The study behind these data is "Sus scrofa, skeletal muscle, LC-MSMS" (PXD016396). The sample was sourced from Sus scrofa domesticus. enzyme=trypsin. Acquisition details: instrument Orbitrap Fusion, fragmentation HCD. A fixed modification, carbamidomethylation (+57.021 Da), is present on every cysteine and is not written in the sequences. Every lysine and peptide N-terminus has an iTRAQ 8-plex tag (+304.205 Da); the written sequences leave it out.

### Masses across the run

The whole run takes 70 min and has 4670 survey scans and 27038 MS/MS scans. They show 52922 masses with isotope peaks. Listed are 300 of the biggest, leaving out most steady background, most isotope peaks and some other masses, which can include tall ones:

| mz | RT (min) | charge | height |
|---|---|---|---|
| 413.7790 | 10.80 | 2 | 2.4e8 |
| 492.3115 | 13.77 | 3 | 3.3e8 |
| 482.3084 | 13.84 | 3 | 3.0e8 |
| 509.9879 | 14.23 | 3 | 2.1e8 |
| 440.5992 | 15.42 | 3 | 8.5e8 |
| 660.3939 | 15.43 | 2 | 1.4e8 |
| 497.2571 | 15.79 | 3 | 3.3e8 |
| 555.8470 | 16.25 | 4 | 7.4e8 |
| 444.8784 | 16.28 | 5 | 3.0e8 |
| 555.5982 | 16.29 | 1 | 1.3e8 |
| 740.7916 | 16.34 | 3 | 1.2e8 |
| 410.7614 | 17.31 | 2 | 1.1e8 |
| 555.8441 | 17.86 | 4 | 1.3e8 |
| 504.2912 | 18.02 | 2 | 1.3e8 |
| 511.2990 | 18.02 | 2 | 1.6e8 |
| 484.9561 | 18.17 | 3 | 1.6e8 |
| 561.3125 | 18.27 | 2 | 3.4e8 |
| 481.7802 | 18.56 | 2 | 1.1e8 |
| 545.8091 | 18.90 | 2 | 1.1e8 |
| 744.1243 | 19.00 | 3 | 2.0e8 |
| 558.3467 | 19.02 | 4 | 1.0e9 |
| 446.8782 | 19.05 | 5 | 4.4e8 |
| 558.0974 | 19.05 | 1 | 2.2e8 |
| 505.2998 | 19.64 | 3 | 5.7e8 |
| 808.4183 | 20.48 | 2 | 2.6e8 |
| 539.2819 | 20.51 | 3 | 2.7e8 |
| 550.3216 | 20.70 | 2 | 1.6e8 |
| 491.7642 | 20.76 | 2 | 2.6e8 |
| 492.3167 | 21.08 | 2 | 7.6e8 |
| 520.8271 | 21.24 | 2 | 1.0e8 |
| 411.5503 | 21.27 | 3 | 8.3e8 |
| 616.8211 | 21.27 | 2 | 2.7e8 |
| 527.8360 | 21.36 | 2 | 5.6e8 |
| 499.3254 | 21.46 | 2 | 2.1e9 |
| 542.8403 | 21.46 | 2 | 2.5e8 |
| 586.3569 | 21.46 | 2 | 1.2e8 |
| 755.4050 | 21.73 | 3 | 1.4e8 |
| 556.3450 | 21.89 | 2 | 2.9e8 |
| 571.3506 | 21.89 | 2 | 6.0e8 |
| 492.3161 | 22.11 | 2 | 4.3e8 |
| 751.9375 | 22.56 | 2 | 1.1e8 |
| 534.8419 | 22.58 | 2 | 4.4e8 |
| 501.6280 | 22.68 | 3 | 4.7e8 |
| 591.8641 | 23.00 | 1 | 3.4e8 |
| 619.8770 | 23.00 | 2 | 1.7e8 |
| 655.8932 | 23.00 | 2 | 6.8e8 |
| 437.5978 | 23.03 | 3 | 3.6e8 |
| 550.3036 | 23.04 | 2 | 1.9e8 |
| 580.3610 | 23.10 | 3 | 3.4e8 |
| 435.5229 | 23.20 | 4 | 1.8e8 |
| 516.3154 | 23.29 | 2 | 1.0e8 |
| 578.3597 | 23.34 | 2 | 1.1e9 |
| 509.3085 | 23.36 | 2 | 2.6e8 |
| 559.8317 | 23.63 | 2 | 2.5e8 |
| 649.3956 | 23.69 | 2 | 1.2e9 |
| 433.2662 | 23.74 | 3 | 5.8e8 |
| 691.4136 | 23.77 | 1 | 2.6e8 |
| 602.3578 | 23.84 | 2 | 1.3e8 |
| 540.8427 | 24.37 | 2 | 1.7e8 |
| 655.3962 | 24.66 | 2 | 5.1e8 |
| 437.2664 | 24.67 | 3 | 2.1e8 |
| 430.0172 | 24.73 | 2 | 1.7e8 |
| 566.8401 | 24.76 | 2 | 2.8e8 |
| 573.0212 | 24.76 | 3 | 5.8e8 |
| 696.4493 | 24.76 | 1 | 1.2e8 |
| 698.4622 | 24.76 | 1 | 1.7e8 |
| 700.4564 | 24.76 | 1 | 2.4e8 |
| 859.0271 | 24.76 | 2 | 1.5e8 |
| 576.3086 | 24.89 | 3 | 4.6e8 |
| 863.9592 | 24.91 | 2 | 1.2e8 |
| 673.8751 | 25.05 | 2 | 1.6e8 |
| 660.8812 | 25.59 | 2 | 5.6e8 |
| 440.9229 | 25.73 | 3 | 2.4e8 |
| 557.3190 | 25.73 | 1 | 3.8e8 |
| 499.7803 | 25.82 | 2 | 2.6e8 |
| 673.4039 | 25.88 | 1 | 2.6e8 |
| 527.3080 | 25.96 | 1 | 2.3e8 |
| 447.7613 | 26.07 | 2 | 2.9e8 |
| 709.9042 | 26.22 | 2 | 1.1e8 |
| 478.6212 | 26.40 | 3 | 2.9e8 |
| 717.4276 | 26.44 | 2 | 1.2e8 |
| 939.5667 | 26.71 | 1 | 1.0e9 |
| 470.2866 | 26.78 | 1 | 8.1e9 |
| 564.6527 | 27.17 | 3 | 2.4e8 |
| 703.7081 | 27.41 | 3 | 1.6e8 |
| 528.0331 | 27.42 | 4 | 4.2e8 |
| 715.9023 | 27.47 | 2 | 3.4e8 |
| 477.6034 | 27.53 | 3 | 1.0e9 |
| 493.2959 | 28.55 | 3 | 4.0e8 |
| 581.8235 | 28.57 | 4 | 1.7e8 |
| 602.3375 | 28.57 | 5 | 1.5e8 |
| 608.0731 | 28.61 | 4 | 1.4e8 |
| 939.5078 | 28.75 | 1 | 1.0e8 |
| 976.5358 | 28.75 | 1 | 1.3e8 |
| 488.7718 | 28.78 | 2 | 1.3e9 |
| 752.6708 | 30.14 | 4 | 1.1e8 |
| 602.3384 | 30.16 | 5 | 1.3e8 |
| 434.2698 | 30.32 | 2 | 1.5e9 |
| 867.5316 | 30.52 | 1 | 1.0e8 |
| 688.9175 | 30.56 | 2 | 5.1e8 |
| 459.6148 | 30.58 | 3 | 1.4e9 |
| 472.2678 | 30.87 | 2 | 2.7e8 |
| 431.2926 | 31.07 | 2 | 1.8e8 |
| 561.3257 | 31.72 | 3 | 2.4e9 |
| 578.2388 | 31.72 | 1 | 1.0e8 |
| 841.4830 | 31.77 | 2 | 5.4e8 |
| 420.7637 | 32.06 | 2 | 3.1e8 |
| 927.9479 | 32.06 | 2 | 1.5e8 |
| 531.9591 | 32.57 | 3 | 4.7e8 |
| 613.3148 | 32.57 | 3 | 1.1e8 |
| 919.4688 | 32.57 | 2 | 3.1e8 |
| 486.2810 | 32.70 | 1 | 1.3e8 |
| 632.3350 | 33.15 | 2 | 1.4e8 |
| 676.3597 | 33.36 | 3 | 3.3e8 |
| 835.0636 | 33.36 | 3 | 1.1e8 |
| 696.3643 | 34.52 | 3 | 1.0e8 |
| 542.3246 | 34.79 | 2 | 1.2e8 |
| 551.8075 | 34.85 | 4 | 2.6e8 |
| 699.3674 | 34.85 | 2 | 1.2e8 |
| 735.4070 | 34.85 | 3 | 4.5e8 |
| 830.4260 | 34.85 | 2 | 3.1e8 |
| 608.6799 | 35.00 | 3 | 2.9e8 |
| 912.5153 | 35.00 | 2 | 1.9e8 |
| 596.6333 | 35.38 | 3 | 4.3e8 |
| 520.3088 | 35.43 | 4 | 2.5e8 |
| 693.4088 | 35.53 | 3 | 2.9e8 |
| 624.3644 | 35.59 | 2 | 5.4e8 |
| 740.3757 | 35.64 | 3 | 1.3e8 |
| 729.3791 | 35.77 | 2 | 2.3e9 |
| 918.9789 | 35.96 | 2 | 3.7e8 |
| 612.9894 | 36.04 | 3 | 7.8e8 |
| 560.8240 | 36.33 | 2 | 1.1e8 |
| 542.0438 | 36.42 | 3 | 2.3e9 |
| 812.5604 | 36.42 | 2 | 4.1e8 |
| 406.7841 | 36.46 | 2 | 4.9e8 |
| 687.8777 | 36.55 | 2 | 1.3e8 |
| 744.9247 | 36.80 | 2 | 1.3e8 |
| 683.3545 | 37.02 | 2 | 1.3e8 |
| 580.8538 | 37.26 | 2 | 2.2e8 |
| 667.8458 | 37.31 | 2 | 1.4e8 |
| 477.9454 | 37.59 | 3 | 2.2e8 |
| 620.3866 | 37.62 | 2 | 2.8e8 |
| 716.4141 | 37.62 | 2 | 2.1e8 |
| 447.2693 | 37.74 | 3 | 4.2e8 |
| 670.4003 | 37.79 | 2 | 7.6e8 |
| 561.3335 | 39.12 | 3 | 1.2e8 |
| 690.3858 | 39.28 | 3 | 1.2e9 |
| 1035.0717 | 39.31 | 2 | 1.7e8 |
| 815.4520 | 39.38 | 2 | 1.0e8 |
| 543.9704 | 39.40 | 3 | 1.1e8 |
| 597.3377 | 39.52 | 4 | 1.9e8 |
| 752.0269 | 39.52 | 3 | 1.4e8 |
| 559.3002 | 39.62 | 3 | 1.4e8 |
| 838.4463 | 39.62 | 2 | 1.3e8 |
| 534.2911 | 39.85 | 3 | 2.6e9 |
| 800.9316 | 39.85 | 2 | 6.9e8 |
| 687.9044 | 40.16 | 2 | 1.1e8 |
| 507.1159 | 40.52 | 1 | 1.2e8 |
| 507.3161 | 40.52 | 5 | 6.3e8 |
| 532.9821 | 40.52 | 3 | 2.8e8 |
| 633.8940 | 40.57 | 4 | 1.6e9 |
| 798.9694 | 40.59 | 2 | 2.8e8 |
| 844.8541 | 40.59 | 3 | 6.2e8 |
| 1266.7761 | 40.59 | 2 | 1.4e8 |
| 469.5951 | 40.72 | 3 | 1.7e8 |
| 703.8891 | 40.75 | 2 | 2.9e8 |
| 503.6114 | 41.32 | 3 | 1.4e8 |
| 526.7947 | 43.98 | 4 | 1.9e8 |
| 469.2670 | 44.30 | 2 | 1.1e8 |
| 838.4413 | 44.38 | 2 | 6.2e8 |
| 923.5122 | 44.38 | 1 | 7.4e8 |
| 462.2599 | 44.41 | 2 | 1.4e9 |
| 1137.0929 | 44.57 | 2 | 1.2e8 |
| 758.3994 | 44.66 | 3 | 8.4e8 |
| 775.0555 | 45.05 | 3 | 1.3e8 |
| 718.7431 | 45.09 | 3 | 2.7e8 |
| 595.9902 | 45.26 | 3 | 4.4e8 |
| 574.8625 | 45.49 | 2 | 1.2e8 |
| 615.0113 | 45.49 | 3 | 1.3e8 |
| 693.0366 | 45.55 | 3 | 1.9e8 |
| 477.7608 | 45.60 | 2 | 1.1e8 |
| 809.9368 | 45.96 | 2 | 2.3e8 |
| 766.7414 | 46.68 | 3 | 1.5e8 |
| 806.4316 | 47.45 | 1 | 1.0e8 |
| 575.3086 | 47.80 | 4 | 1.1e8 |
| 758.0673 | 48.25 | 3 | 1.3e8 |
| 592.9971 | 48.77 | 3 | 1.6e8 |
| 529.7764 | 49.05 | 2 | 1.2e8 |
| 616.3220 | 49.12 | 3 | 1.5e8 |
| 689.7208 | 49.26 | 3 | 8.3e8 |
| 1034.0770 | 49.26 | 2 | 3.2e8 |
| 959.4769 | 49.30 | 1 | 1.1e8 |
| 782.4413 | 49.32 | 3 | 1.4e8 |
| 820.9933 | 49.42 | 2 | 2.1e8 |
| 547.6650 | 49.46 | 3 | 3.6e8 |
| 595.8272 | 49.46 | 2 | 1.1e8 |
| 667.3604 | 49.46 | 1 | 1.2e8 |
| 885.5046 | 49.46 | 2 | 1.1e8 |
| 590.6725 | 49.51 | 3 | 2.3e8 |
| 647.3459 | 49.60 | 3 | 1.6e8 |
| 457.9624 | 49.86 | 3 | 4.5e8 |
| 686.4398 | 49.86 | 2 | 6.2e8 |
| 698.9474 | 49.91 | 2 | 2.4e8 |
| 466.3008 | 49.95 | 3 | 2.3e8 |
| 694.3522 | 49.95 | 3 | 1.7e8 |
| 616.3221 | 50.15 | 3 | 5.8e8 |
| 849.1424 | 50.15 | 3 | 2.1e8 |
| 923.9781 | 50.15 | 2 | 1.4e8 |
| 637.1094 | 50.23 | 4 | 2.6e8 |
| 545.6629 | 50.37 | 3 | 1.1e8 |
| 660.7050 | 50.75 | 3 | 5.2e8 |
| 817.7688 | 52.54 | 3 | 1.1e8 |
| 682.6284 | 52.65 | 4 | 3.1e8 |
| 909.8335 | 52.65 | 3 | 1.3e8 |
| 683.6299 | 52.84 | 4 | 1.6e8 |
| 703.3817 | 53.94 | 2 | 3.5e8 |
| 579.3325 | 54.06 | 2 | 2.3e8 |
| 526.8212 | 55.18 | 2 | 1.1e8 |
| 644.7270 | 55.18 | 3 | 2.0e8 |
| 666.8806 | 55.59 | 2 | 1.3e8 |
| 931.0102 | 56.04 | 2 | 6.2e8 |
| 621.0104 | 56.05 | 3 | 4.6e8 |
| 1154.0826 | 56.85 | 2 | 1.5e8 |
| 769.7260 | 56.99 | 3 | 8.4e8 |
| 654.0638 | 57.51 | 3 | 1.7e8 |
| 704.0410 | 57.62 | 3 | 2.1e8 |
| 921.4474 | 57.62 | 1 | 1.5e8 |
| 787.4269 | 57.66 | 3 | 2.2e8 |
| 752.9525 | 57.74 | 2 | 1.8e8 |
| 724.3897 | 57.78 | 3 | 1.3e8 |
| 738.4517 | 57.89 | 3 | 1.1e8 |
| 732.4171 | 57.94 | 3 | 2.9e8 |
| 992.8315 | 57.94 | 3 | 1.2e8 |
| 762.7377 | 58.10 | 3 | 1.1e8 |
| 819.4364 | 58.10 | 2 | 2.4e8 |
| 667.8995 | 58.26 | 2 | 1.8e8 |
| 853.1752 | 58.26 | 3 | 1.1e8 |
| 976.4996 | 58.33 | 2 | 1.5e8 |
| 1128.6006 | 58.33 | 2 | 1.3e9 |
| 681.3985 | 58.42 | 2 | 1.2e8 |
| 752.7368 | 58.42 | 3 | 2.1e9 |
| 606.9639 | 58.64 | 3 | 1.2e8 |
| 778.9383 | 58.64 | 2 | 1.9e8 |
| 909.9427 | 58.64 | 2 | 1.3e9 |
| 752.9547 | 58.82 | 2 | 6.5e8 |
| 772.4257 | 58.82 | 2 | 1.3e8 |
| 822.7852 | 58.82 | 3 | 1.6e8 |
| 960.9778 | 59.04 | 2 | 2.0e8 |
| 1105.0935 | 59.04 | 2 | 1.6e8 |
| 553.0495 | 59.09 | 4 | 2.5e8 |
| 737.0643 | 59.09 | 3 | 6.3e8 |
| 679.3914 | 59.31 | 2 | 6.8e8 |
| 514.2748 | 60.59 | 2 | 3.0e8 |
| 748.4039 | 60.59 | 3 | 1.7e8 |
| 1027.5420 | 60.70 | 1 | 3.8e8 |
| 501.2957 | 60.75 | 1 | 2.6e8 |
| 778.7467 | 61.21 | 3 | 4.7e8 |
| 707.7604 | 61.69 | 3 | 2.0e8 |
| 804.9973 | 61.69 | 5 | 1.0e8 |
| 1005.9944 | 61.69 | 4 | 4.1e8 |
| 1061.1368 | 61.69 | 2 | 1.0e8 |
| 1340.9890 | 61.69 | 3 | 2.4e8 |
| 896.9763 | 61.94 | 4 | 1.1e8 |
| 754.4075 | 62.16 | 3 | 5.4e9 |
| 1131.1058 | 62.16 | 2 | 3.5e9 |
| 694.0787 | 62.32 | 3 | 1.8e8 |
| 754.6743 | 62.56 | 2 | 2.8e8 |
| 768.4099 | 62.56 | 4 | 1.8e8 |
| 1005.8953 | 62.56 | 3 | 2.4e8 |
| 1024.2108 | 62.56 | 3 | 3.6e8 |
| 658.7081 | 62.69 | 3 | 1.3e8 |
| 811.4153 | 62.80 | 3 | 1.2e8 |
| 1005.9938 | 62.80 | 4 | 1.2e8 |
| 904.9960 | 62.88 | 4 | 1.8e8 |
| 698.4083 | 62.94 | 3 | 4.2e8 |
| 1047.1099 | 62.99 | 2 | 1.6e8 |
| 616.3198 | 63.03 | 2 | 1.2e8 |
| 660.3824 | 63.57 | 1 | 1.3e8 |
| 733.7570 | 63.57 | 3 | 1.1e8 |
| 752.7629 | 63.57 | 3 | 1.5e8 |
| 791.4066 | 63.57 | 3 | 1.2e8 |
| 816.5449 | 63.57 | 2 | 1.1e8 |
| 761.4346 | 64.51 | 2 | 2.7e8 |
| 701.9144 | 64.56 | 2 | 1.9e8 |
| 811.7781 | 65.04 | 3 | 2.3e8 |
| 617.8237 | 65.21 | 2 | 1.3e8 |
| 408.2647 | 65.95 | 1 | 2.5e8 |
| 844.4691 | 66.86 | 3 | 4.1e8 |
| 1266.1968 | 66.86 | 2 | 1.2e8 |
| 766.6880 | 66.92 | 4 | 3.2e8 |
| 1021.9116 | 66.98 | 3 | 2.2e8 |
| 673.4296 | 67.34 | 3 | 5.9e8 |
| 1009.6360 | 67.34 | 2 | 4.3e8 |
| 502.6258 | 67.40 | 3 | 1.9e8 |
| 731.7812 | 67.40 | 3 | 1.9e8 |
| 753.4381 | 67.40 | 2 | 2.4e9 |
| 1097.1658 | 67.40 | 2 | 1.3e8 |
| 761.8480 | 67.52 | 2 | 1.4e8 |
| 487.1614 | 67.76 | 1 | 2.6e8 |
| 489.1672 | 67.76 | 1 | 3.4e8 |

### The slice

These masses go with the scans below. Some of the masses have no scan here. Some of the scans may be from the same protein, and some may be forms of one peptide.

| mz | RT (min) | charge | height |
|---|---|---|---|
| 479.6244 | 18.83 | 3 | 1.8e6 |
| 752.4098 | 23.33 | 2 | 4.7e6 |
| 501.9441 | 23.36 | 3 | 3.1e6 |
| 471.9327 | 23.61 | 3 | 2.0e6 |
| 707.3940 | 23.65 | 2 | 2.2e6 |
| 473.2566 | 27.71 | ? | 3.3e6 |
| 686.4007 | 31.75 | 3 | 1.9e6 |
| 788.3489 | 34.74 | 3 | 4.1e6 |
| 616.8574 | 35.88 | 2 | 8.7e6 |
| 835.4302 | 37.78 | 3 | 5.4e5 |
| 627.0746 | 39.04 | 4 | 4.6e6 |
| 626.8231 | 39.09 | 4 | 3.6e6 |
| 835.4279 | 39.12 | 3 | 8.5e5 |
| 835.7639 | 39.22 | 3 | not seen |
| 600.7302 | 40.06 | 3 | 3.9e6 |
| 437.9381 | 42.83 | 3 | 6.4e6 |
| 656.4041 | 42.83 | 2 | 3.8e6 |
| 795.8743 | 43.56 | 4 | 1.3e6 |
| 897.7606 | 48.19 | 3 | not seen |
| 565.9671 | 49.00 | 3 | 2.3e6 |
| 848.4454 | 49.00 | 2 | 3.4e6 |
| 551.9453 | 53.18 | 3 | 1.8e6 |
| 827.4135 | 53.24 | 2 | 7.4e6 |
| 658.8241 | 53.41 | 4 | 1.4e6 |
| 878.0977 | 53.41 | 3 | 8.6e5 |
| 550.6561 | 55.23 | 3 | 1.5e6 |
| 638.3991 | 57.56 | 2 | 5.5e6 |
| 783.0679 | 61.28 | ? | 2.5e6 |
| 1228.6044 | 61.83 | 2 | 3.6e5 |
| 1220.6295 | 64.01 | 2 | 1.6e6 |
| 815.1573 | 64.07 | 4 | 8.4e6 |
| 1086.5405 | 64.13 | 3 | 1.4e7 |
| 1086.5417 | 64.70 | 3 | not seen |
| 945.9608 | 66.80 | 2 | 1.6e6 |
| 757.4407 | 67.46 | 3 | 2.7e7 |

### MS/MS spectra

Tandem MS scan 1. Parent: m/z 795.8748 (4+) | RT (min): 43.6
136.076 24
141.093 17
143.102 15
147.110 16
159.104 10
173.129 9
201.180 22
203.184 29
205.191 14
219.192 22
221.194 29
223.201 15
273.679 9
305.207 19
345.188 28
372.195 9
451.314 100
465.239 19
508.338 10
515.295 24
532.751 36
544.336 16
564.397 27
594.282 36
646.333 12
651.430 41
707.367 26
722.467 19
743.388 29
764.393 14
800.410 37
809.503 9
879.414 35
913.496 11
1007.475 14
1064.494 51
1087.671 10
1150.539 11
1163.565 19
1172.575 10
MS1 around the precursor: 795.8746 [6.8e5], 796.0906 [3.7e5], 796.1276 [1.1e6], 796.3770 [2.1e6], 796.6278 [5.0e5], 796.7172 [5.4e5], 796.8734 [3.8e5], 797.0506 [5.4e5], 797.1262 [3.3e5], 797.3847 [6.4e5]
Possible peptides: {"CELGDQGVYM[Oxidation]CDAHDAQTSASLK": "confident"}
Protein: Obscurin (A0A480NF45)
Peaks accounted for:
451.31,y1
564.40,y2
651.43,y3
722.47,y4
809.50,y5
465.24,b1
594.28,b2
707.37,b3
764.39,b4
879.41,b5
1007.48,b6
1064.49,b7
1163.57,b8
136.08,imm(Y)

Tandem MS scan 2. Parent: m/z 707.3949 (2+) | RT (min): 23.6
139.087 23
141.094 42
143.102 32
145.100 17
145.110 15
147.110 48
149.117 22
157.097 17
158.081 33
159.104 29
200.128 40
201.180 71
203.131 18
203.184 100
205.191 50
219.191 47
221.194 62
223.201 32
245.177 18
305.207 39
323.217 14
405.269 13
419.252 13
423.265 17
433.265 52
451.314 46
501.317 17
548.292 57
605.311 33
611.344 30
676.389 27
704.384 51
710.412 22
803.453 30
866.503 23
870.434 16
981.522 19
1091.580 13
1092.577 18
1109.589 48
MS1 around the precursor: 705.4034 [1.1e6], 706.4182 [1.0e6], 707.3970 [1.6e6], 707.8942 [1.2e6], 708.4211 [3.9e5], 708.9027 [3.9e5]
Possible peptides: {"QDGVVCK": "confident"}
Protein: Obscurin (A0A480NF45)
Peaks accounted for:
451.31,y1
611.34,y2
710.41,y3
866.50,y5
981.52,y6
433.27,b1
548.29,b2
605.31,b3
704.38,b4
803.45,b5
405.27,a1
676.39,a4
305.21,whole tag

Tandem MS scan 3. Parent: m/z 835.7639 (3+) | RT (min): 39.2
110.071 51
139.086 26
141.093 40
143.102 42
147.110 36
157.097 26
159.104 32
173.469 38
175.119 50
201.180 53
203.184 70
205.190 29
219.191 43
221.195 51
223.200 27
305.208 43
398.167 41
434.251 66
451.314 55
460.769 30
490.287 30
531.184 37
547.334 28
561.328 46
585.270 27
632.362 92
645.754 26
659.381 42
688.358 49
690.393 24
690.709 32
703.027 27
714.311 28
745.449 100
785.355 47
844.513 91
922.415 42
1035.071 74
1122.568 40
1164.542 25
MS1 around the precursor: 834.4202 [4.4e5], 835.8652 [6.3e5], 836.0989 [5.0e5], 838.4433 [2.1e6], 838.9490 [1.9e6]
Possible peptides: {"NAAALVPGENVEIHAEGESHR via the M+1 peak": "confident"}
Protein: Obscurin (A0A480NF45)
Peaks accounted for:
175.12,y1
585.27,y5
714.31,y6
785.36,y7
922.42,y8
1164.54,y10
490.29,b2
561.33,b3
632.36,b4
745.45,b5
844.51,b6
398.17,int(PGEN)
110.07,imm(H)

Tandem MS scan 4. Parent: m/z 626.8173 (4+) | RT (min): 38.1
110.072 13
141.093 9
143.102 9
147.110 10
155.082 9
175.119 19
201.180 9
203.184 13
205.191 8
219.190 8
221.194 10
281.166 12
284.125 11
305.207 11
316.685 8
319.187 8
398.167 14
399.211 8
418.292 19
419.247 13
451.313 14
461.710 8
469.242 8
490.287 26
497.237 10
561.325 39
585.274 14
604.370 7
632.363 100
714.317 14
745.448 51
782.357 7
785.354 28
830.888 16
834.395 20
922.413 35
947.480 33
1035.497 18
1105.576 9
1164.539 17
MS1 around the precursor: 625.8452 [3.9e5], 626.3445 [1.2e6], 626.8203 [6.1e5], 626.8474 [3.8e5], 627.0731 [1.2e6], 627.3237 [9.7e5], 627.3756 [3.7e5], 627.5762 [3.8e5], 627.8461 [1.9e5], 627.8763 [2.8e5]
Possible peptides: {"NAAALVPGENVEIHAEGESHR": "confident"}
Protein: Obscurin (A0A480NF45)
Peaks accounted for:
175.12,y1
399.21,y3
585.27,y5
714.32,y6
785.35,y7
922.41,y8
461.71,y8^2
1035.50,y9
1164.54,y10
782.36,y14^2
830.89,y15^2
561.33,b3
632.36,b4
745.45,b5
604.37,a4
155.08,int(PG)
284.13,int(PGE)
398.17,int(PGEN)
497.24,int(PGENV)
110.07,imm(H)

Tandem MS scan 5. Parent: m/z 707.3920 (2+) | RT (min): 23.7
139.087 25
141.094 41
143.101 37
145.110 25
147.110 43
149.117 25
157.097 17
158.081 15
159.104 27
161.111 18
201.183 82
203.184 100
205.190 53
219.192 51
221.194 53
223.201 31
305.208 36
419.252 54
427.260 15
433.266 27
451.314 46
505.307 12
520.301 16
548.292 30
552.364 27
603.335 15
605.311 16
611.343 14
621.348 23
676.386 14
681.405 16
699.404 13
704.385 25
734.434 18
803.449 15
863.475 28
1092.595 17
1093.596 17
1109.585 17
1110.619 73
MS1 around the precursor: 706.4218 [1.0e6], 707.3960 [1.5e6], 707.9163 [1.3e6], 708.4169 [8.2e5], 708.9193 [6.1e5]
Same precursor as scan 2 and at about the same time. The peaks in common include that scan's b1, b2, b3, b4, b5, y1 and y2.
Possible peptides: {"QDGVVCK": "probable"}
Protein: Obscurin (A0A480NF45)
Peaks accounted for:
451.31,y1
611.34,y2
433.27,b1
548.29,b2
605.31,b3
704.39,b4
803.45,b5
520.30,a2
676.39,a4
305.21,whole tag

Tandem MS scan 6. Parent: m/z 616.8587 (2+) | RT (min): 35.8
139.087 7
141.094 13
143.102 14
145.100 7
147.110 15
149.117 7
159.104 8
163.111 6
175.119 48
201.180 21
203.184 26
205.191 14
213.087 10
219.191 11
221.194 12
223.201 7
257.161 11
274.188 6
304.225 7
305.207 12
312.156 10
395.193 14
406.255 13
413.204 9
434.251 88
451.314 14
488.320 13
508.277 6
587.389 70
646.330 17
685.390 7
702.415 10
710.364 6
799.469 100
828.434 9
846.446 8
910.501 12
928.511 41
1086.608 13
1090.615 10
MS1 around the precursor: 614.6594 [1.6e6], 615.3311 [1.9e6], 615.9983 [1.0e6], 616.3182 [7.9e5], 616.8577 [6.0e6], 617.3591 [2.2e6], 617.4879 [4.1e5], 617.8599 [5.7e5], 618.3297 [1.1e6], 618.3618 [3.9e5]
Possible peptides: {"EPDVTIVR": "confident"}
Protein: Obscurin (A0A480NF45)
Peaks accounted for:
175.12,y1
274.19,y2
488.32,y4
587.39,y5
702.42,y6
799.47,y7
646.33,b3
846.45,b5
257.16,y2-NH3
685.39,y6-NH3
828.43,b5-H2O
213.09,int(PD)
312.16,int(PDV)
413.20,int(PDVT)

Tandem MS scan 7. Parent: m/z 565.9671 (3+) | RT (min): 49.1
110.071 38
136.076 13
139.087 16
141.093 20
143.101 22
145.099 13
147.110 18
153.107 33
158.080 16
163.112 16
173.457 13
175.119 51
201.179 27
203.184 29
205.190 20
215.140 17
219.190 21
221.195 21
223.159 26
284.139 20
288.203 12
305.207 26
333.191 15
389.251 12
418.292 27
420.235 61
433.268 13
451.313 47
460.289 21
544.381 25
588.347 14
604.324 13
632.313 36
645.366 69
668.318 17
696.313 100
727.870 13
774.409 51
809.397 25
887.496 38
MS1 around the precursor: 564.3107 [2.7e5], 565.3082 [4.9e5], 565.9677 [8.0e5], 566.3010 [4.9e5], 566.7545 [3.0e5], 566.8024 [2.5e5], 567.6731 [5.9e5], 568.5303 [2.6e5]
Possible peptides: {"DM[Oxidation]EILEGGAATLR": "confident"}
Protein: Obscurin (A0A480NF45)
Peaks accounted for:
175.12,y1
288.20,y2
389.25,y3
460.29,y4
588.35,y6
645.37,y7
774.41,y8
887.50,y9
420.24,b1
696.31,b3
809.40,b4
668.32,a3
215.14,int(TL)

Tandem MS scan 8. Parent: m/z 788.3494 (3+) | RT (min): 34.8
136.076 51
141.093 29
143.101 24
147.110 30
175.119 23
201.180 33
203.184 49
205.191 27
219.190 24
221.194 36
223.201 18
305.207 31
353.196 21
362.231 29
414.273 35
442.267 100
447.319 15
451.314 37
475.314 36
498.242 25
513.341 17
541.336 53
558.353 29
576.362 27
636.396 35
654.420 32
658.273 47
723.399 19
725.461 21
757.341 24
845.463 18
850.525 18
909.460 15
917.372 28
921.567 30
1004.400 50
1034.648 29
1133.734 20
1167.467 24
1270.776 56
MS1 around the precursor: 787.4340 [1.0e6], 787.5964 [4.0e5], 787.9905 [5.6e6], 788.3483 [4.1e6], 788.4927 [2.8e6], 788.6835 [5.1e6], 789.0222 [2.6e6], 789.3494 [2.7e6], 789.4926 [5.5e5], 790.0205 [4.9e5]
Possible peptides: {"GLTM[Oxidation]ADTGEYSCVCGHER": "confident"}
Protein: a variant or close relative of Obscurin (A0A480NF45)
Peaks accounted for:
175.12,y1
498.24,y4
658.27,y5
757.34,y6
917.37,y7
1004.40,y8
1167.47,y9
362.23,b1
475.31,b2
576.36,b3
723.40,b4
909.46,b6
558.35,b3-H2O
845.46,b6-CH4SO
447.32,a2
136.08,imm(Y)

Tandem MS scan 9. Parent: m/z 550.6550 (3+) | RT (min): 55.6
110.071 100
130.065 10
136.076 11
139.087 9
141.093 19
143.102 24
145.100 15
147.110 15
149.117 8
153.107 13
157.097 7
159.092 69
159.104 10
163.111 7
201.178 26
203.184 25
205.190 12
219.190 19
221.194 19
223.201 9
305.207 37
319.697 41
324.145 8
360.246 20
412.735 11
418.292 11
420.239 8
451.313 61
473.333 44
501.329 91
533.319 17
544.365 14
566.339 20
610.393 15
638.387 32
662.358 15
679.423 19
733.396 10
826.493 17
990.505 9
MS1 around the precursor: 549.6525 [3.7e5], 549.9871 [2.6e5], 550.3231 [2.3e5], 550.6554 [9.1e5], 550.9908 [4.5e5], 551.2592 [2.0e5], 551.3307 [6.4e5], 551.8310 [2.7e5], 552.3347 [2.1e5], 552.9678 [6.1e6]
Possible peptides: {"PVHWFLDK": "confident"}
Protein: Obscurin (A0A480NF45)
Peaks accounted for:
451.31,y1
566.34,y2
679.42,y3
826.49,y4
501.33,b2
638.39,b3
319.70,b3^2
412.74,b4^2
473.33,a2
610.39,a3
324.15,int(HW)
110.07,imm(H)
159.09,imm(W)
305.21,whole tag

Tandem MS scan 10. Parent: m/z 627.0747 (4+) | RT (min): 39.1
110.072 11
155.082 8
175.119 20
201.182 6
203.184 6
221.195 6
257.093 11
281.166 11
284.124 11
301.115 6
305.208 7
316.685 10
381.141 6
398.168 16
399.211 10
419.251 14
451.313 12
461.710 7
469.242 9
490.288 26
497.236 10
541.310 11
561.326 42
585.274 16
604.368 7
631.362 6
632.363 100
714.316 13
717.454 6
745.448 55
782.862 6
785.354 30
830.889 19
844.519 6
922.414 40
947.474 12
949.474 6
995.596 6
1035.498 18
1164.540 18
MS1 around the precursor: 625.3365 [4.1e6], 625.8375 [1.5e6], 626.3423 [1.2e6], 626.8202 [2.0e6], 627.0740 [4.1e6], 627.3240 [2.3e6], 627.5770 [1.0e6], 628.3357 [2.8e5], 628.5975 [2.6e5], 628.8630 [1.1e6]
Possible peptides: {"NAAALVPGENVEIHAEGESHR via the M+1 peak": "confident"}
Protein: Obscurin (A0A480NF45)
Peaks accounted for:
175.12,y1
399.21,y3
585.27,y5
714.32,y6
785.35,y7
922.41,y8
461.71,y8^2
1035.50,y9
1164.54,y10
830.89,y15^2
419.25,b1
490.29,b2
561.33,b3
632.36,b4
745.45,b5
844.52,b6
604.37,a4
717.45,a5
155.08,int(PG)
284.12,int(PGE)
301.12,int(GEN)
398.17,int(PGEN)
497.24,int(PGENV)
110.07,imm(H)

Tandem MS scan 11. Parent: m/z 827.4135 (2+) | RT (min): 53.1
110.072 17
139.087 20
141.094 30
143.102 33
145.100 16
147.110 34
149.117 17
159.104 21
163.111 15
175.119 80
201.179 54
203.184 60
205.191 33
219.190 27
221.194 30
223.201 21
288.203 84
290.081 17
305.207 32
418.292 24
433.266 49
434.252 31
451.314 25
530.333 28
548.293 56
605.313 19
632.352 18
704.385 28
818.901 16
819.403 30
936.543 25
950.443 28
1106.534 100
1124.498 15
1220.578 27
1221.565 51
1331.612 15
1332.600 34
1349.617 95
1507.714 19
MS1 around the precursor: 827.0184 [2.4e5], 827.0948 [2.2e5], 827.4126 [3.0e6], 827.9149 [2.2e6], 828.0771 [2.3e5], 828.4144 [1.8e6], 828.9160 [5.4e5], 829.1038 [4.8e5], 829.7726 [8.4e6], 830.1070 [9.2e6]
Possible peptides: {"QDGVMCELEIR": "confident"}
Protein: Obscurin (A0A480NF45)
Peaks accounted for:
175.12,y1
288.20,y2
530.33,y4
819.40,y6
950.44,y7
1106.53,y9
1221.57,y10
433.27,b1
548.29,b2
605.31,b3
704.39,b4
1124.50,b7
1220.58,b8-NH3
1349.62,b9-NH3
818.90,precursor-NH3^2
290.08,int(CE)

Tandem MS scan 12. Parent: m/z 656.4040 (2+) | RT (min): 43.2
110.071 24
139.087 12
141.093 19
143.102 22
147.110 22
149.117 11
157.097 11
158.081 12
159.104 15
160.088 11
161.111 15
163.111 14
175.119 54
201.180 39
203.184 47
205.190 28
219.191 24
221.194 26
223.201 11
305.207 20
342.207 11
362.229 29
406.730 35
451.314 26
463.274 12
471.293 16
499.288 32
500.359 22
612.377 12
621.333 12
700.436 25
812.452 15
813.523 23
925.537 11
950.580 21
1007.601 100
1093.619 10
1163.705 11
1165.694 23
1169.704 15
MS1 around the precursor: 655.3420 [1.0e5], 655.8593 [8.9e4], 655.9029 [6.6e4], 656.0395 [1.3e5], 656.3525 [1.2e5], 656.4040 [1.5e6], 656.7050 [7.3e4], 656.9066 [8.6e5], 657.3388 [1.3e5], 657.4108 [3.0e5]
Possible peptides: {"GHIAELVLR": "confident"}
Protein: Obscurin (A0A480NF45)
Peaks accounted for:
175.12,y1
500.36,y4
700.44,y6
813.52,y7
950.58,y8
362.23,b1
499.29,b2
612.38,b3
342.21,b4^2
812.45,b5
406.73,b5^2
925.54,b6
463.27,b6^2
471.29,a2
110.07,imm(H)

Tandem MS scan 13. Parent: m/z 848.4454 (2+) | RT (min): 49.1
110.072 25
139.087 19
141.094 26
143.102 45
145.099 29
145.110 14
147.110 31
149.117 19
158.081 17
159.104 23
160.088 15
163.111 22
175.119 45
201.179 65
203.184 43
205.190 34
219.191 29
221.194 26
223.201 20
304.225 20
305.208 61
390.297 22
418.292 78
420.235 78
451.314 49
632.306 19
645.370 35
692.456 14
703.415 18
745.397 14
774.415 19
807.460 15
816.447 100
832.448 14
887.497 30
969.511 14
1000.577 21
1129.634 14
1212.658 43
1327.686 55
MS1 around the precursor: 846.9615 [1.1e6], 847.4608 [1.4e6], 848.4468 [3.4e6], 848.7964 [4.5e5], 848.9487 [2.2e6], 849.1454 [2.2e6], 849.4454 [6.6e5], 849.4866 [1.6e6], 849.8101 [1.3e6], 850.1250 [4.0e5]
The same neutral mass as scan 7, at another charge and at about the same time. The peaks in common include scan 7's b1, y1, y7, y8 and y9.
Possible peptides: {"DM[Oxidation]EILEGGAATLR": "confident"}
Protein: Obscurin (A0A480NF45)
Peaks accounted for:
175.12,y1
645.37,y7
774.42,y8
887.50,y9
1000.58,y10
1129.63,y11
420.24,b1
1212.66,y12-CH4SO
816.45,precursor-CH4SO^2

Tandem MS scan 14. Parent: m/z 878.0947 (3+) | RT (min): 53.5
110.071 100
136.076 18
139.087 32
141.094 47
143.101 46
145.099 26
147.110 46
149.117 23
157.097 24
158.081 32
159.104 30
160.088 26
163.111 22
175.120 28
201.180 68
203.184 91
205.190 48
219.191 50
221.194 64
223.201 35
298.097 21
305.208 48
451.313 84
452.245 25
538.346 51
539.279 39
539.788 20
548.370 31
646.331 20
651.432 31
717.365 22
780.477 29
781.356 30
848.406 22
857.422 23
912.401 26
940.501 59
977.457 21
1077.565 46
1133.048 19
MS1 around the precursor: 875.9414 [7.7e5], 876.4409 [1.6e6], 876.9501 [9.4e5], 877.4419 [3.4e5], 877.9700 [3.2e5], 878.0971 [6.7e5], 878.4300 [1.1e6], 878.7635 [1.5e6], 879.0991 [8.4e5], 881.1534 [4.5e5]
Possible peptides: {"M[Oxidation]EEAMEGATATLHCELSK": "confident"}
Protein: Obscurin (A0A480NF45)
Peaks accounted for:
451.31,y1
538.35,y2
651.43,y3
780.48,y4
940.50,y5
1077.57,y6
539.28,y6^2
452.25,b1
781.36,b4
912.40,b5
646.33,b3-CH4SO
717.37,b4-CH4SO
848.41,b5-CH4SO
110.07,imm(H)
305.21,whole tag

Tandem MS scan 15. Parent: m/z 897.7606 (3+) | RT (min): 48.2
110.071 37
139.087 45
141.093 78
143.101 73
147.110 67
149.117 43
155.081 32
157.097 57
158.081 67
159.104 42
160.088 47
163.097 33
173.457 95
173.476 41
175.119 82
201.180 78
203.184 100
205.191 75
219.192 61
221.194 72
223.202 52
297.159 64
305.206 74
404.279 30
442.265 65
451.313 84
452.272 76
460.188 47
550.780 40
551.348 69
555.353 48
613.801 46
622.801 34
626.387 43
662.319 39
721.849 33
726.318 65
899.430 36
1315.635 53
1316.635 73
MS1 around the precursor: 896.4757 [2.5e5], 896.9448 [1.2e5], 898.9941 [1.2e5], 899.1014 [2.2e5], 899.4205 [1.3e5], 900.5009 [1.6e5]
Possible peptides: {"HLASEEESGASGPAQPLPSM[Oxidation]QTF": "possible", "HLASEEESGASGPAQPLP[Oxidation]SMQTF": "unlikely"}
Positional isomers that this scan does not fully resolve.
Protein: Obscurin (A0A480NF45), if the peptide is right
Peaks accounted for, taking the likeliest candidate:
726.32,y6
442.27,b1
555.35,b2
626.39,b3
550.78,b7^2
622.80,b9^2
1315.64,b10
613.80,b9-H2O^2
110.07,imm(H)
1316.64,b10+i

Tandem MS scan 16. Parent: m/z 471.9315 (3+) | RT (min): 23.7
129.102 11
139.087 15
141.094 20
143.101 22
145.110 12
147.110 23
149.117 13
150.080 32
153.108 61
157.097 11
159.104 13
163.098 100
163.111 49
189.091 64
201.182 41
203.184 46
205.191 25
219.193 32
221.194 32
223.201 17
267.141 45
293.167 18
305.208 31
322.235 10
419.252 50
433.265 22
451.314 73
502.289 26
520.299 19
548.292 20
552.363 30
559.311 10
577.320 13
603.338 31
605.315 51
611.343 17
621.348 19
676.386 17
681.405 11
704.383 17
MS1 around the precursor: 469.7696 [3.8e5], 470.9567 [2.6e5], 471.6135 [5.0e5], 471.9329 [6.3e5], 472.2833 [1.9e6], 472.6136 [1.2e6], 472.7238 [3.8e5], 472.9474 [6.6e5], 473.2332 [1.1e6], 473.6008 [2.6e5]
The same neutral mass as scan 2, in a different charge state and at about the same time. Recurring here: that scan's b1, b2, b3, b4, y1 and y2.
Possible peptides: {"QDGVVCK": "confident"}
Protein: Obscurin (A0A480NF45)
Peaks accounted for:
451.31,y1
611.34,y2
433.27,b1
548.29,b2
605.32,b3
704.38,b4
520.30,a2
577.32,a3
676.39,a4
305.21,whole tag

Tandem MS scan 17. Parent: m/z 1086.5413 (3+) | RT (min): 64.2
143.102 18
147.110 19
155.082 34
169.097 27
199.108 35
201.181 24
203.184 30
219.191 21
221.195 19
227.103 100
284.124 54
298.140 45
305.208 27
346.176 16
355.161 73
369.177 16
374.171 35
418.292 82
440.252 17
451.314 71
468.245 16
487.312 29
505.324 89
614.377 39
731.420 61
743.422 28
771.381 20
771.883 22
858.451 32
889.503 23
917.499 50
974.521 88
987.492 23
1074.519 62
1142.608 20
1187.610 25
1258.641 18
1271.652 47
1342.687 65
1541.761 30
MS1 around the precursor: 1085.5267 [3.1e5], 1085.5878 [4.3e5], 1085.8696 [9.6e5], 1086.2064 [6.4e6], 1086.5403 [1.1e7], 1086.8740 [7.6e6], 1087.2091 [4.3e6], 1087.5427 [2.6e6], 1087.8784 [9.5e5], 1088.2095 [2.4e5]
Possible peptides: {"LSPEWGPAEAPEFPGEALSEDEYK via the M+1 peak": "confident"}
Protein: Obscurin (A0A480NF45)
Peaks accounted for:
451.31,y1
614.38,y2
743.42,y3
858.45,y4
987.49,y5
1074.52,y6
1187.61,y7
1258.64,y8
1541.76,y11
771.38,y11^2
418.29,b1
505.32,b2
731.42,b4
917.50,b5
974.52,b6
1142.61,b8
1271.65,b9
1342.69,b10
487.31,b2-H2O
889.50,a5
155.08,int(GP)
169.10,int(PA)
199.11,int(PE-CO)
227.10,int(PE)
284.12,int(PGE)
298.14,int(PAE)
355.16,int(GPAE)
369.18,int(PAEA)
374.17,int(PEF)
468.25,int(PGEAL)
771.88,y11^2+i

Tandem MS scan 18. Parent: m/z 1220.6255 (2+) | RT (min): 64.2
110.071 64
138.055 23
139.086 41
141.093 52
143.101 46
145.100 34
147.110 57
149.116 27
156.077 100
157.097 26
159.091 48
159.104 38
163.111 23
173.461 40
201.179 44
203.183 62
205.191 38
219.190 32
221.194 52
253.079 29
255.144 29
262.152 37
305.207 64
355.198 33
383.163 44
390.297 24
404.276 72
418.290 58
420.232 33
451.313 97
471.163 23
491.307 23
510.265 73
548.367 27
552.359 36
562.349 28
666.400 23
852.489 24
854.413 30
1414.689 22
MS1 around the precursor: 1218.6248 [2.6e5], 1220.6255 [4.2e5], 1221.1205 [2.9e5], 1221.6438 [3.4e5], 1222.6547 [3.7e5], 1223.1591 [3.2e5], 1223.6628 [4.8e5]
Possible peptides: {"VSAVNSFGQSPYLEFPGTVH": "likely"}
Protein: Obscurin (A0A480NF45), if the peptide is right
Peaks accounted for:
156.08,y1
255.14,y2
510.27,y5
404.28,b1
491.31,b2
562.35,b3
355.20,int(PGTV)
110.07,imm(H)

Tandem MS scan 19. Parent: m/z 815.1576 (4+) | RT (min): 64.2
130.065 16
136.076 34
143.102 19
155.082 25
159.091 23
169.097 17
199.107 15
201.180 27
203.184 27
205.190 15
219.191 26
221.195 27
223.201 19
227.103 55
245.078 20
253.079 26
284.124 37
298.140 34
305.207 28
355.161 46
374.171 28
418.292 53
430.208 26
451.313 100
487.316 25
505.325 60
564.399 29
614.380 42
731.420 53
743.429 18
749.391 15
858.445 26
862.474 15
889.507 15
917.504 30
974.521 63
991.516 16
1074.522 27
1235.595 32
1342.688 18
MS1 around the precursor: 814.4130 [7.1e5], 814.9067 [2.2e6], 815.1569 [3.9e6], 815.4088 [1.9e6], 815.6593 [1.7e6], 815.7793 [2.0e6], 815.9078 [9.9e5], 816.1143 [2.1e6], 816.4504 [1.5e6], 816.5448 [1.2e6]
Possible peptides: {"LSPEWGPAEAPEFPGEALSEDEYK via the M+1 peak": "probable"}
Protein: Obscurin (A0A480NF45)
Peaks accounted for:
451.31,y1
614.38,y2
743.43,y3
858.45,y4
1074.52,y6
418.29,b1
505.33,b2
731.42,b4
917.50,b5
974.52,b6
1342.69,b10
487.32,b2-H2O
889.51,a5
155.08,int(GP)
169.10,int(PA)
199.11,int(PE-CO)
227.10,int(PE)
245.08,int(ED)
284.12,int(PGE)
298.14,int(PAE)
355.16,int(GPAE)
374.17,int(PEF)
136.08,imm(Y)
159.09,imm(W)

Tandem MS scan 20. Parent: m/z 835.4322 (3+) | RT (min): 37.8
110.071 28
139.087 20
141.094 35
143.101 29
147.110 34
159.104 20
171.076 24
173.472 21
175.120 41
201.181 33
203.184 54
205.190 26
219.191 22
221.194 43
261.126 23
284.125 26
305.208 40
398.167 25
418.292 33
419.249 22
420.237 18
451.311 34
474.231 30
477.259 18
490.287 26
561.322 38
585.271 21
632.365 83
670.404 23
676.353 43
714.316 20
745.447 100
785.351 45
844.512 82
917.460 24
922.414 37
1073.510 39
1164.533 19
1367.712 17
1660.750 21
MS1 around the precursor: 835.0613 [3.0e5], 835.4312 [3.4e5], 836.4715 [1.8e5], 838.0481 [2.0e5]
Same neutral mass as scan 4, in a different charge state and at about the same time. The peaks in common include scan 4's b4, b5, y1, y5, y6, y7, y8 and y10.
Possible peptides: {"NAAALVPGENVEIHAEGESHR": "confident"}
Protein: Obscurin (A0A480NF45)
Peaks accounted for:
175.12,y1
585.27,y5
714.32,y6
785.35,y7
922.41,y8
1164.53,y10
1660.75,y15
419.25,b1
490.29,b2
561.32,b3
632.37,b4
745.45,b5
844.51,b6
284.13,int(PGE)
398.17,int(PGEN)
110.07,imm(H)
305.21,whole tag

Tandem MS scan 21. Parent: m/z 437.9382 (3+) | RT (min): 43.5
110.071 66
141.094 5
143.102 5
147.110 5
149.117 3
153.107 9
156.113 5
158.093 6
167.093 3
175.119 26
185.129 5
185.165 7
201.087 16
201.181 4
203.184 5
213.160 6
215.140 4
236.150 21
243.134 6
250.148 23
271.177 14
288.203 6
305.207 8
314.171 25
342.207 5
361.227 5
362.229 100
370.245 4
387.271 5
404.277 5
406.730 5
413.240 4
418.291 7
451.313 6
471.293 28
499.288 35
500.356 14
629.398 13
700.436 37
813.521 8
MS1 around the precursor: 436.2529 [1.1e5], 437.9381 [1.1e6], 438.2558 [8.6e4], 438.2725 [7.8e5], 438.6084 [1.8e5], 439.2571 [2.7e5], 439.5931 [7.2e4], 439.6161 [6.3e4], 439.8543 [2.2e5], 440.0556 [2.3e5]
The same neutral mass as scan 12, in a different charge state and at about the same time. The peaks in common include that scan's b2, b5^2, y1, y4, y6 and y7.
Possible peptides: {"GHIAELVLR": "confident"}
Protein: Obscurin (A0A480NF45)
Peaks accounted for:
175.12,y1
288.20,y2
387.27,y3
500.36,y4
629.40,y5
700.44,y6
813.52,y7
499.29,b2
250.15,b2^2
406.73,b5^2
158.09,y1-NH3
271.18,y2-NH3
370.25,y3-NH3
471.29,a2
185.13,int(IA)
185.17,int(LV-CO)
201.09,int(AE)
213.16,int(LV)
215.14,int(EL-CO)
243.13,int(EL)
314.17,int(IAE)
413.24,int(AELV)
110.07,imm(H)

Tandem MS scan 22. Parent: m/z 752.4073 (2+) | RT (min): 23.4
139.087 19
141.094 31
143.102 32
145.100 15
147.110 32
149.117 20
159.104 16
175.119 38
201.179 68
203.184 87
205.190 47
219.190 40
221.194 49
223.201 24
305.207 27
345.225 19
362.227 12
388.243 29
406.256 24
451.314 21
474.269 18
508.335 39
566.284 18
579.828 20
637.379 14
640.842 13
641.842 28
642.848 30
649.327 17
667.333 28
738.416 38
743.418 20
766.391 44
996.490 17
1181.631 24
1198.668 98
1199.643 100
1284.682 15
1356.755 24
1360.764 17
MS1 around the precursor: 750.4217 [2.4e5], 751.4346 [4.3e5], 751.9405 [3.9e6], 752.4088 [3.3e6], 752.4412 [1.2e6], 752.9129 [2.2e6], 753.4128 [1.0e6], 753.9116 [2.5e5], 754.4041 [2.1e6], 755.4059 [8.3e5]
Possible peptides: {"TCTVTEGK": "probable"}
Protein: a variant or close relative of Obscurin (A0A480NF45)
Peaks accounted for:
451.31,y1
508.34,y2
637.38,y3
738.42,y4
406.26,b1
566.28,b2
667.33,b3
766.39,b4
996.49,b6
649.33,b3-H2O
305.21,whole tag

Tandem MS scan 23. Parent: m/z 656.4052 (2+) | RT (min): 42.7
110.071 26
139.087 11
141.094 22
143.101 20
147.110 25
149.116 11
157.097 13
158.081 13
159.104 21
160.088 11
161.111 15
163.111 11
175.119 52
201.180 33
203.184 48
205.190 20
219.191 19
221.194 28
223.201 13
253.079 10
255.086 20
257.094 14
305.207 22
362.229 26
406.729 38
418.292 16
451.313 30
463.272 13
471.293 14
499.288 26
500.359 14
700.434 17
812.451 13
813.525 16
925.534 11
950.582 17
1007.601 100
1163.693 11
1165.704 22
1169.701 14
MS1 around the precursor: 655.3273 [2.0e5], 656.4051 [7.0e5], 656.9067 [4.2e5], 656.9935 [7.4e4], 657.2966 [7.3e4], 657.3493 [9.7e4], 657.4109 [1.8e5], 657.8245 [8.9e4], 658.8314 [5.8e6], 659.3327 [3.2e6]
The same precursor as scan 12 and at about the same time. Shared peaks include that scan's b5^2, b6, b6^2, y1, y4, y6, y7 and y8.
Possible peptides: {"GHIAELVLR": "confident"}
Protein: Obscurin (A0A480NF45)
Peaks accounted for:
175.12,y1
500.36,y4
700.43,y6
813.53,y7
950.58,y8
362.23,b1
499.29,b2
812.45,b5
406.73,b5^2
925.53,b6
463.27,b6^2
471.29,a2
110.07,imm(H)

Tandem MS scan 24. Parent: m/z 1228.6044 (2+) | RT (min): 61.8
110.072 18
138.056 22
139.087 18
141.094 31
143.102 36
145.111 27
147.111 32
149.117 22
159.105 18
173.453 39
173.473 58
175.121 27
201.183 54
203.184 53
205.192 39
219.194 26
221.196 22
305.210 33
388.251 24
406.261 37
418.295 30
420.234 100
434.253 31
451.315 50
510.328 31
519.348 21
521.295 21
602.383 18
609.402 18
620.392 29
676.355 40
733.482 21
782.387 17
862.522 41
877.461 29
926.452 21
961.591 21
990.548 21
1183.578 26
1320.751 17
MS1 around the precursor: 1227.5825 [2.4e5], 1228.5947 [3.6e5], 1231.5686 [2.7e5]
Possible peptides: {"DAGQYSAYISNTVGAAYSSAR": "probable"}
Protein: Obscurin (A0A480NF45)
Peaks accounted for:
175.12,y1
782.39,y8
1183.58,y12
420.23,b1
676.36,b4
926.45,b6

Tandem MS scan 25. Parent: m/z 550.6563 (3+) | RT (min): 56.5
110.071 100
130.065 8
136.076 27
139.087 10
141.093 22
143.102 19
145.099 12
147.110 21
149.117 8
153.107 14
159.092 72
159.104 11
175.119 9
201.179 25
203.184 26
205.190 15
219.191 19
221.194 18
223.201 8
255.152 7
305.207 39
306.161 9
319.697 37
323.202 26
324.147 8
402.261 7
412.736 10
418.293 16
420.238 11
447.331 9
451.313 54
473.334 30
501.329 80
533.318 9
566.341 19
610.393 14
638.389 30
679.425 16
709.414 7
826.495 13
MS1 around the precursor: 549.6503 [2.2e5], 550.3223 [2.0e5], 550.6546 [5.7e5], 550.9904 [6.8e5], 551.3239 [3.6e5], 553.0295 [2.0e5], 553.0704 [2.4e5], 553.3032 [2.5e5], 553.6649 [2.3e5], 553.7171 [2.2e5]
Same precursor as scan 9. The peaks in common include scan 9's b2, b3, b3^2, b4^2, y1, y2, y3 and y4.
Possible peptides: {"PVHWFLDK": "confident"}
Protein: Obscurin (A0A480NF45)
Peaks accounted for:
451.31,y1
566.34,y2
679.43,y3
826.50,y4
402.26,b1
501.33,b2
638.39,b3
319.70,b3^2
412.74,b4^2
473.33,a2
610.39,a3
110.07,imm(H)
159.09,imm(W)

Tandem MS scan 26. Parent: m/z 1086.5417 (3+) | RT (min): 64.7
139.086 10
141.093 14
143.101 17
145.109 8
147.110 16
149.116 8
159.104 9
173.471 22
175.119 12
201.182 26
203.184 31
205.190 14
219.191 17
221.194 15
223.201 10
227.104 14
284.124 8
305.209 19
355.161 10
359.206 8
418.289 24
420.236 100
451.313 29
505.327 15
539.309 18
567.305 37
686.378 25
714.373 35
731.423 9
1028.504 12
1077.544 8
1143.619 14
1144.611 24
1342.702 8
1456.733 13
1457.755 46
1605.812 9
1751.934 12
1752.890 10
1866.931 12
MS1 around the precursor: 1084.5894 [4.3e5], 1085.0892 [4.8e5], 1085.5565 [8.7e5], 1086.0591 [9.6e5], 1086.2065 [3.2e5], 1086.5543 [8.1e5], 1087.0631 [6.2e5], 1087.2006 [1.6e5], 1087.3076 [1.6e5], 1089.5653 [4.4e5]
Possible peptides: {"LSPEWGPAEAPEFPGEALSEDEYK via the M+1 peak": "possible"}
Protein: Obscurin (A0A480NF45), if the peptide is right
Peaks accounted for:
451.31,y1
418.29,b1
505.33,b2
731.42,b4
1342.70,b10

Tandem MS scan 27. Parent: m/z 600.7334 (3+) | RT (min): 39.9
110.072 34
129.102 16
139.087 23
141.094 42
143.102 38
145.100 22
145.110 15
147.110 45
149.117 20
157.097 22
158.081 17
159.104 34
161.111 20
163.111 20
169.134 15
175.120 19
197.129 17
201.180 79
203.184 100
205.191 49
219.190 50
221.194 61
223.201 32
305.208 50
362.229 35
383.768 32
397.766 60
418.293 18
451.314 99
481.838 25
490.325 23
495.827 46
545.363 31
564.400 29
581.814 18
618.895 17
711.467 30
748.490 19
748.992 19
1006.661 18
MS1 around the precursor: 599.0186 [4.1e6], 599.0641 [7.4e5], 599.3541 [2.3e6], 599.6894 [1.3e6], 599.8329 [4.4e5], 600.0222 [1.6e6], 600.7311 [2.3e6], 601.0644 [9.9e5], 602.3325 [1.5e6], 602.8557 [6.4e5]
Possible peptides: {"GKPVVFLK": "confident"}
Protein: Obscurin (A0A480NF45)
Peaks accounted for:
451.31,y1
564.40,y2
711.47,y3
1006.66,y6
362.23,b1
397.77,b2^2
495.83,b4^2
545.36,b5^2
618.90,b6^2
305.21,whole tag

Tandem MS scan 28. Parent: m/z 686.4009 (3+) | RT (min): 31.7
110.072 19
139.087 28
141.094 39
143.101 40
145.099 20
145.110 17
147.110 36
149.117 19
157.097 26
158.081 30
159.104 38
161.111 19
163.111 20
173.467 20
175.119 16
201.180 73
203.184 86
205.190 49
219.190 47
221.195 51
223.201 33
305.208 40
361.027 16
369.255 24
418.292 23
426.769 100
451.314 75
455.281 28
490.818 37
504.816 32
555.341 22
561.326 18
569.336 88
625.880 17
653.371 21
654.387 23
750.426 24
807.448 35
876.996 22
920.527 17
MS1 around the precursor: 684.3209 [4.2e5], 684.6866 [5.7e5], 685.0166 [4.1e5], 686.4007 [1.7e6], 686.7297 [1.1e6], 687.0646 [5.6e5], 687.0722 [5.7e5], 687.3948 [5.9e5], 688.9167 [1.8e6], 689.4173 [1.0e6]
Possible peptides: {"KDGVELGPSDK": "confident"}
Protein: Obscurin (A0A480NF45)
Peaks accounted for:
451.31,y1
653.37,y3
750.43,y4
807.45,y5
920.53,y6
369.26,b1^2
426.77,b2^2
455.28,b3^2
504.82,b4^2
569.34,b5^2
625.88,b6^2
654.39,b7^2
305.21,whole tag

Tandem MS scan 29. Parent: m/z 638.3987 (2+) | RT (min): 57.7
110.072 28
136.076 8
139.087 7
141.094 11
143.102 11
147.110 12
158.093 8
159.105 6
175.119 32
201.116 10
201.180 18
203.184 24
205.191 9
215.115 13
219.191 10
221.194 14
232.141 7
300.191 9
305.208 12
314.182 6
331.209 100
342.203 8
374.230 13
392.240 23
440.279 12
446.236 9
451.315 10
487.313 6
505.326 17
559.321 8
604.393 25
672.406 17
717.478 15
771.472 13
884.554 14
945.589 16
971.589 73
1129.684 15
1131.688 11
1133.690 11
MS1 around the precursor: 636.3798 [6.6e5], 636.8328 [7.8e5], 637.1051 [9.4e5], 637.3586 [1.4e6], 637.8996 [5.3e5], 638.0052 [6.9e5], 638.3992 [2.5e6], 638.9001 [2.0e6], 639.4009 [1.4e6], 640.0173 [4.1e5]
Possible peptides: {"SLVLLDVGR": "confident"}
Protein: Obscurin (A0A480NF45)
Peaks accounted for:
175.12,y1
232.14,y2
331.21,y3
446.24,y4
559.32,y5
672.41,y6
771.47,y7
884.55,y8
392.24,b1
505.33,b2
604.39,b3
717.48,b4
945.59,b6
158.09,y1-NH3
215.12,y2-NH3
314.18,y3-NH3
487.31,b2-H2O
342.20,int(LLD)

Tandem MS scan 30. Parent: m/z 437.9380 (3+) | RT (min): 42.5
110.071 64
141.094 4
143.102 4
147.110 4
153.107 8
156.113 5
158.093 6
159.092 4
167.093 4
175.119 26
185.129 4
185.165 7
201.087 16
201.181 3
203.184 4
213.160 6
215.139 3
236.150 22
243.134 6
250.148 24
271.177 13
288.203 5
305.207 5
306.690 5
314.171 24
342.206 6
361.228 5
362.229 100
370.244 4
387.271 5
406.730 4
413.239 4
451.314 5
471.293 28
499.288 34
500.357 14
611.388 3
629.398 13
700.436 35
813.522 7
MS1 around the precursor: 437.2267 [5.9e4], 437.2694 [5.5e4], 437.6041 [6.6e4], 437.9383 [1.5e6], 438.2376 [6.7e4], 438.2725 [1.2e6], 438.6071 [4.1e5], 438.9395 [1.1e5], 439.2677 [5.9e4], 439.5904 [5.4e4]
The same precursor as scan 21. Shared peaks include that scan's b5^2, y1, y2, y3, y4, y5, y6 and y7.
Possible peptides: {"GHIAELVLR": "confident"}
Protein: Obscurin (A0A480NF45)
Peaks accounted for:
175.12,y1
288.20,y2
387.27,y3
500.36,y4
629.40,y5
700.44,y6
813.52,y7
362.23,b1
499.29,b2
250.15,b2^2
306.69,b3^2
342.21,b4^2
406.73,b5^2
158.09,y1-NH3
271.18,y2-NH3
370.24,y3-NH3
611.39,y5-H2O
471.29,a2
185.13,int(IA)
185.17,int(LV-CO)
201.09,int(AE)
213.16,int(LV)
215.14,int(EL-CO)
243.13,int(EL)
314.17,int(IAE)
413.24,int(AELV)
110.07,imm(H)

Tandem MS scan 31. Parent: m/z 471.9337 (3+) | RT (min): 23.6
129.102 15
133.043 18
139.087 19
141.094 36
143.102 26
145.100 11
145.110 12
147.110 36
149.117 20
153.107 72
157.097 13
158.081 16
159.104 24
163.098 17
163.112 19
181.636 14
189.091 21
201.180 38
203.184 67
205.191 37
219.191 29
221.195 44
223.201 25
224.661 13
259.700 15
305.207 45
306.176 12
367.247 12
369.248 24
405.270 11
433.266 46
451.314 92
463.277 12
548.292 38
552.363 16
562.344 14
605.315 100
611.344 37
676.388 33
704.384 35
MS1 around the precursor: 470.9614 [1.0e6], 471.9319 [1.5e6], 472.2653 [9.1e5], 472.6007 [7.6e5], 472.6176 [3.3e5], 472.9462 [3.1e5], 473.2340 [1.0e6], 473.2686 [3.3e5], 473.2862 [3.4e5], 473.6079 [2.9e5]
The same neutral mass as scan 2, at another charge and at about the same time. The peaks in common include that scan's b1, b2, b3, b4, y1 and y2.
Possible peptides: {"QDGVVCK": "confident"}
Protein: Obscurin (A0A480NF45)
Peaks accounted for:
451.31,y1
611.34,y2
306.18,y2^2
433.27,b1
548.29,b2
605.32,b3
704.38,b4
405.27,a1
676.39,a4
133.04,imm(C(cam))

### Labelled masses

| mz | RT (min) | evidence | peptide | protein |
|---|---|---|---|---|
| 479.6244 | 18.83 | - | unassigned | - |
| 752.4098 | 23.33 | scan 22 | TCTVTEGK | a variant or close relative of Obscurin (A0A480NF45) |
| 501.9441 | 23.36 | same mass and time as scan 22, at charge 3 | TCTVTEGK | a variant or close relative of Obscurin (A0A480NF45) |
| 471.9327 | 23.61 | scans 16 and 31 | QDGVVCK | Obscurin (A0A480NF45) |
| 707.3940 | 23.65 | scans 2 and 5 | QDGVVCK | Obscurin (A0A480NF45) |
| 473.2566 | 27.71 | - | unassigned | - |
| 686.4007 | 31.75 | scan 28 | KDGVELGPSDK | Obscurin (A0A480NF45) |
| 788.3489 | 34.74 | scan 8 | GLTM[Oxidation]ADTGEYSCVCGHER | a variant or close relative of Obscurin (A0A480NF45) |
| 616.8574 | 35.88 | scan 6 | EPDVTIVR | Obscurin (A0A480NF45) |
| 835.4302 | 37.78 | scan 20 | NAAALVPGENVEIHAEGESHR | Obscurin (A0A480NF45) |
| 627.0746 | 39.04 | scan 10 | NAAALVPGENVEIHAEGESHR via the M+1 peak | Obscurin (A0A480NF45) |
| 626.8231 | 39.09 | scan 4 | NAAALVPGENVEIHAEGESHR | Obscurin (A0A480NF45) |
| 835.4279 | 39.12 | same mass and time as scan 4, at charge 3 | NAAALVPGENVEIHAEGESHR | Obscurin (A0A480NF45) |
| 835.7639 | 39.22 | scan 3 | NAAALVPGENVEIHAEGESHR via the M+1 peak | Obscurin (A0A480NF45) |
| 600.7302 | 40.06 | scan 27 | GKPVVFLK | Obscurin (A0A480NF45) |
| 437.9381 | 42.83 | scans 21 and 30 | GHIAELVLR | Obscurin (A0A480NF45) |
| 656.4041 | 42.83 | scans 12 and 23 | GHIAELVLR | Obscurin (A0A480NF45) |
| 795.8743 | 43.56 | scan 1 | CELGDQGVYM[Oxidation]CDAHDAQTSASLK | Obscurin (A0A480NF45) |
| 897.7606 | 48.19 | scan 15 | HLASEEESGASGPAQPLPSM[Oxidation]QTF (uncertain) | Obscurin (A0A480NF45), if the peptide is right |
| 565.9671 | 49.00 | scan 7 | DM[Oxidation]EILEGGAATLR | Obscurin (A0A480NF45) |
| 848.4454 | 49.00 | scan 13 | DM[Oxidation]EILEGGAATLR | Obscurin (A0A480NF45) |
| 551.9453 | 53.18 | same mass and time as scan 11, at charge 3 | QDGVMCELEIR | Obscurin (A0A480NF45) |
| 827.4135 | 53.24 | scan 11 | QDGVMCELEIR | Obscurin (A0A480NF45) |
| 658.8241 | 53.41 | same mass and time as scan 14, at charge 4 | M[Oxidation]EEAMEGATATLHCELSK | Obscurin (A0A480NF45) |
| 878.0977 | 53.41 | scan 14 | M[Oxidation]EEAMEGATATLHCELSK | Obscurin (A0A480NF45) |
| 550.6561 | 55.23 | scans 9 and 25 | PVHWFLDK | Obscurin (A0A480NF45) |
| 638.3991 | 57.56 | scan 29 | SLVLLDVGR | Obscurin (A0A480NF45) |
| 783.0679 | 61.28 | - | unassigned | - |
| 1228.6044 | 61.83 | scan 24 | DAGQYSAYISNTVGAAYSSAR | Obscurin (A0A480NF45) |
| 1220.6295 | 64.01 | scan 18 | VSAVNSFGQSPYLEFPGTVH (uncertain) | Obscurin (A0A480NF45), if the peptide is right |
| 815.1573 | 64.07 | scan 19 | LSPEWGPAEAPEFPGEALSEDEYK via the M+1 peak | Obscurin (A0A480NF45) |
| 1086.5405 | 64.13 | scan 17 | LSPEWGPAEAPEFPGEALSEDEYK via the M+1 peak | Obscurin (A0A480NF45) |
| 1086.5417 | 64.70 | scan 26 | LSPEWGPAEAPEFPGEALSEDEYK via the M+1 peak (uncertain) | Obscurin (A0A480NF45), if the peptide is right |
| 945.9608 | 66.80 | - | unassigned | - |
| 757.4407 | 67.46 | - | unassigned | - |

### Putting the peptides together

- Scans 1, 2, 3, 4, 5, 6, 7, 8, 9, 10, 11, 12, 13, 14, 16, 17, 19, 20, 21, 22, 23, 24, 25, 27, 28, 29, 30 and 31: 16 peptides of Obscurin (A0A480NF45) or of its close relatives. Scans 15, 18 and 26 may belong here too.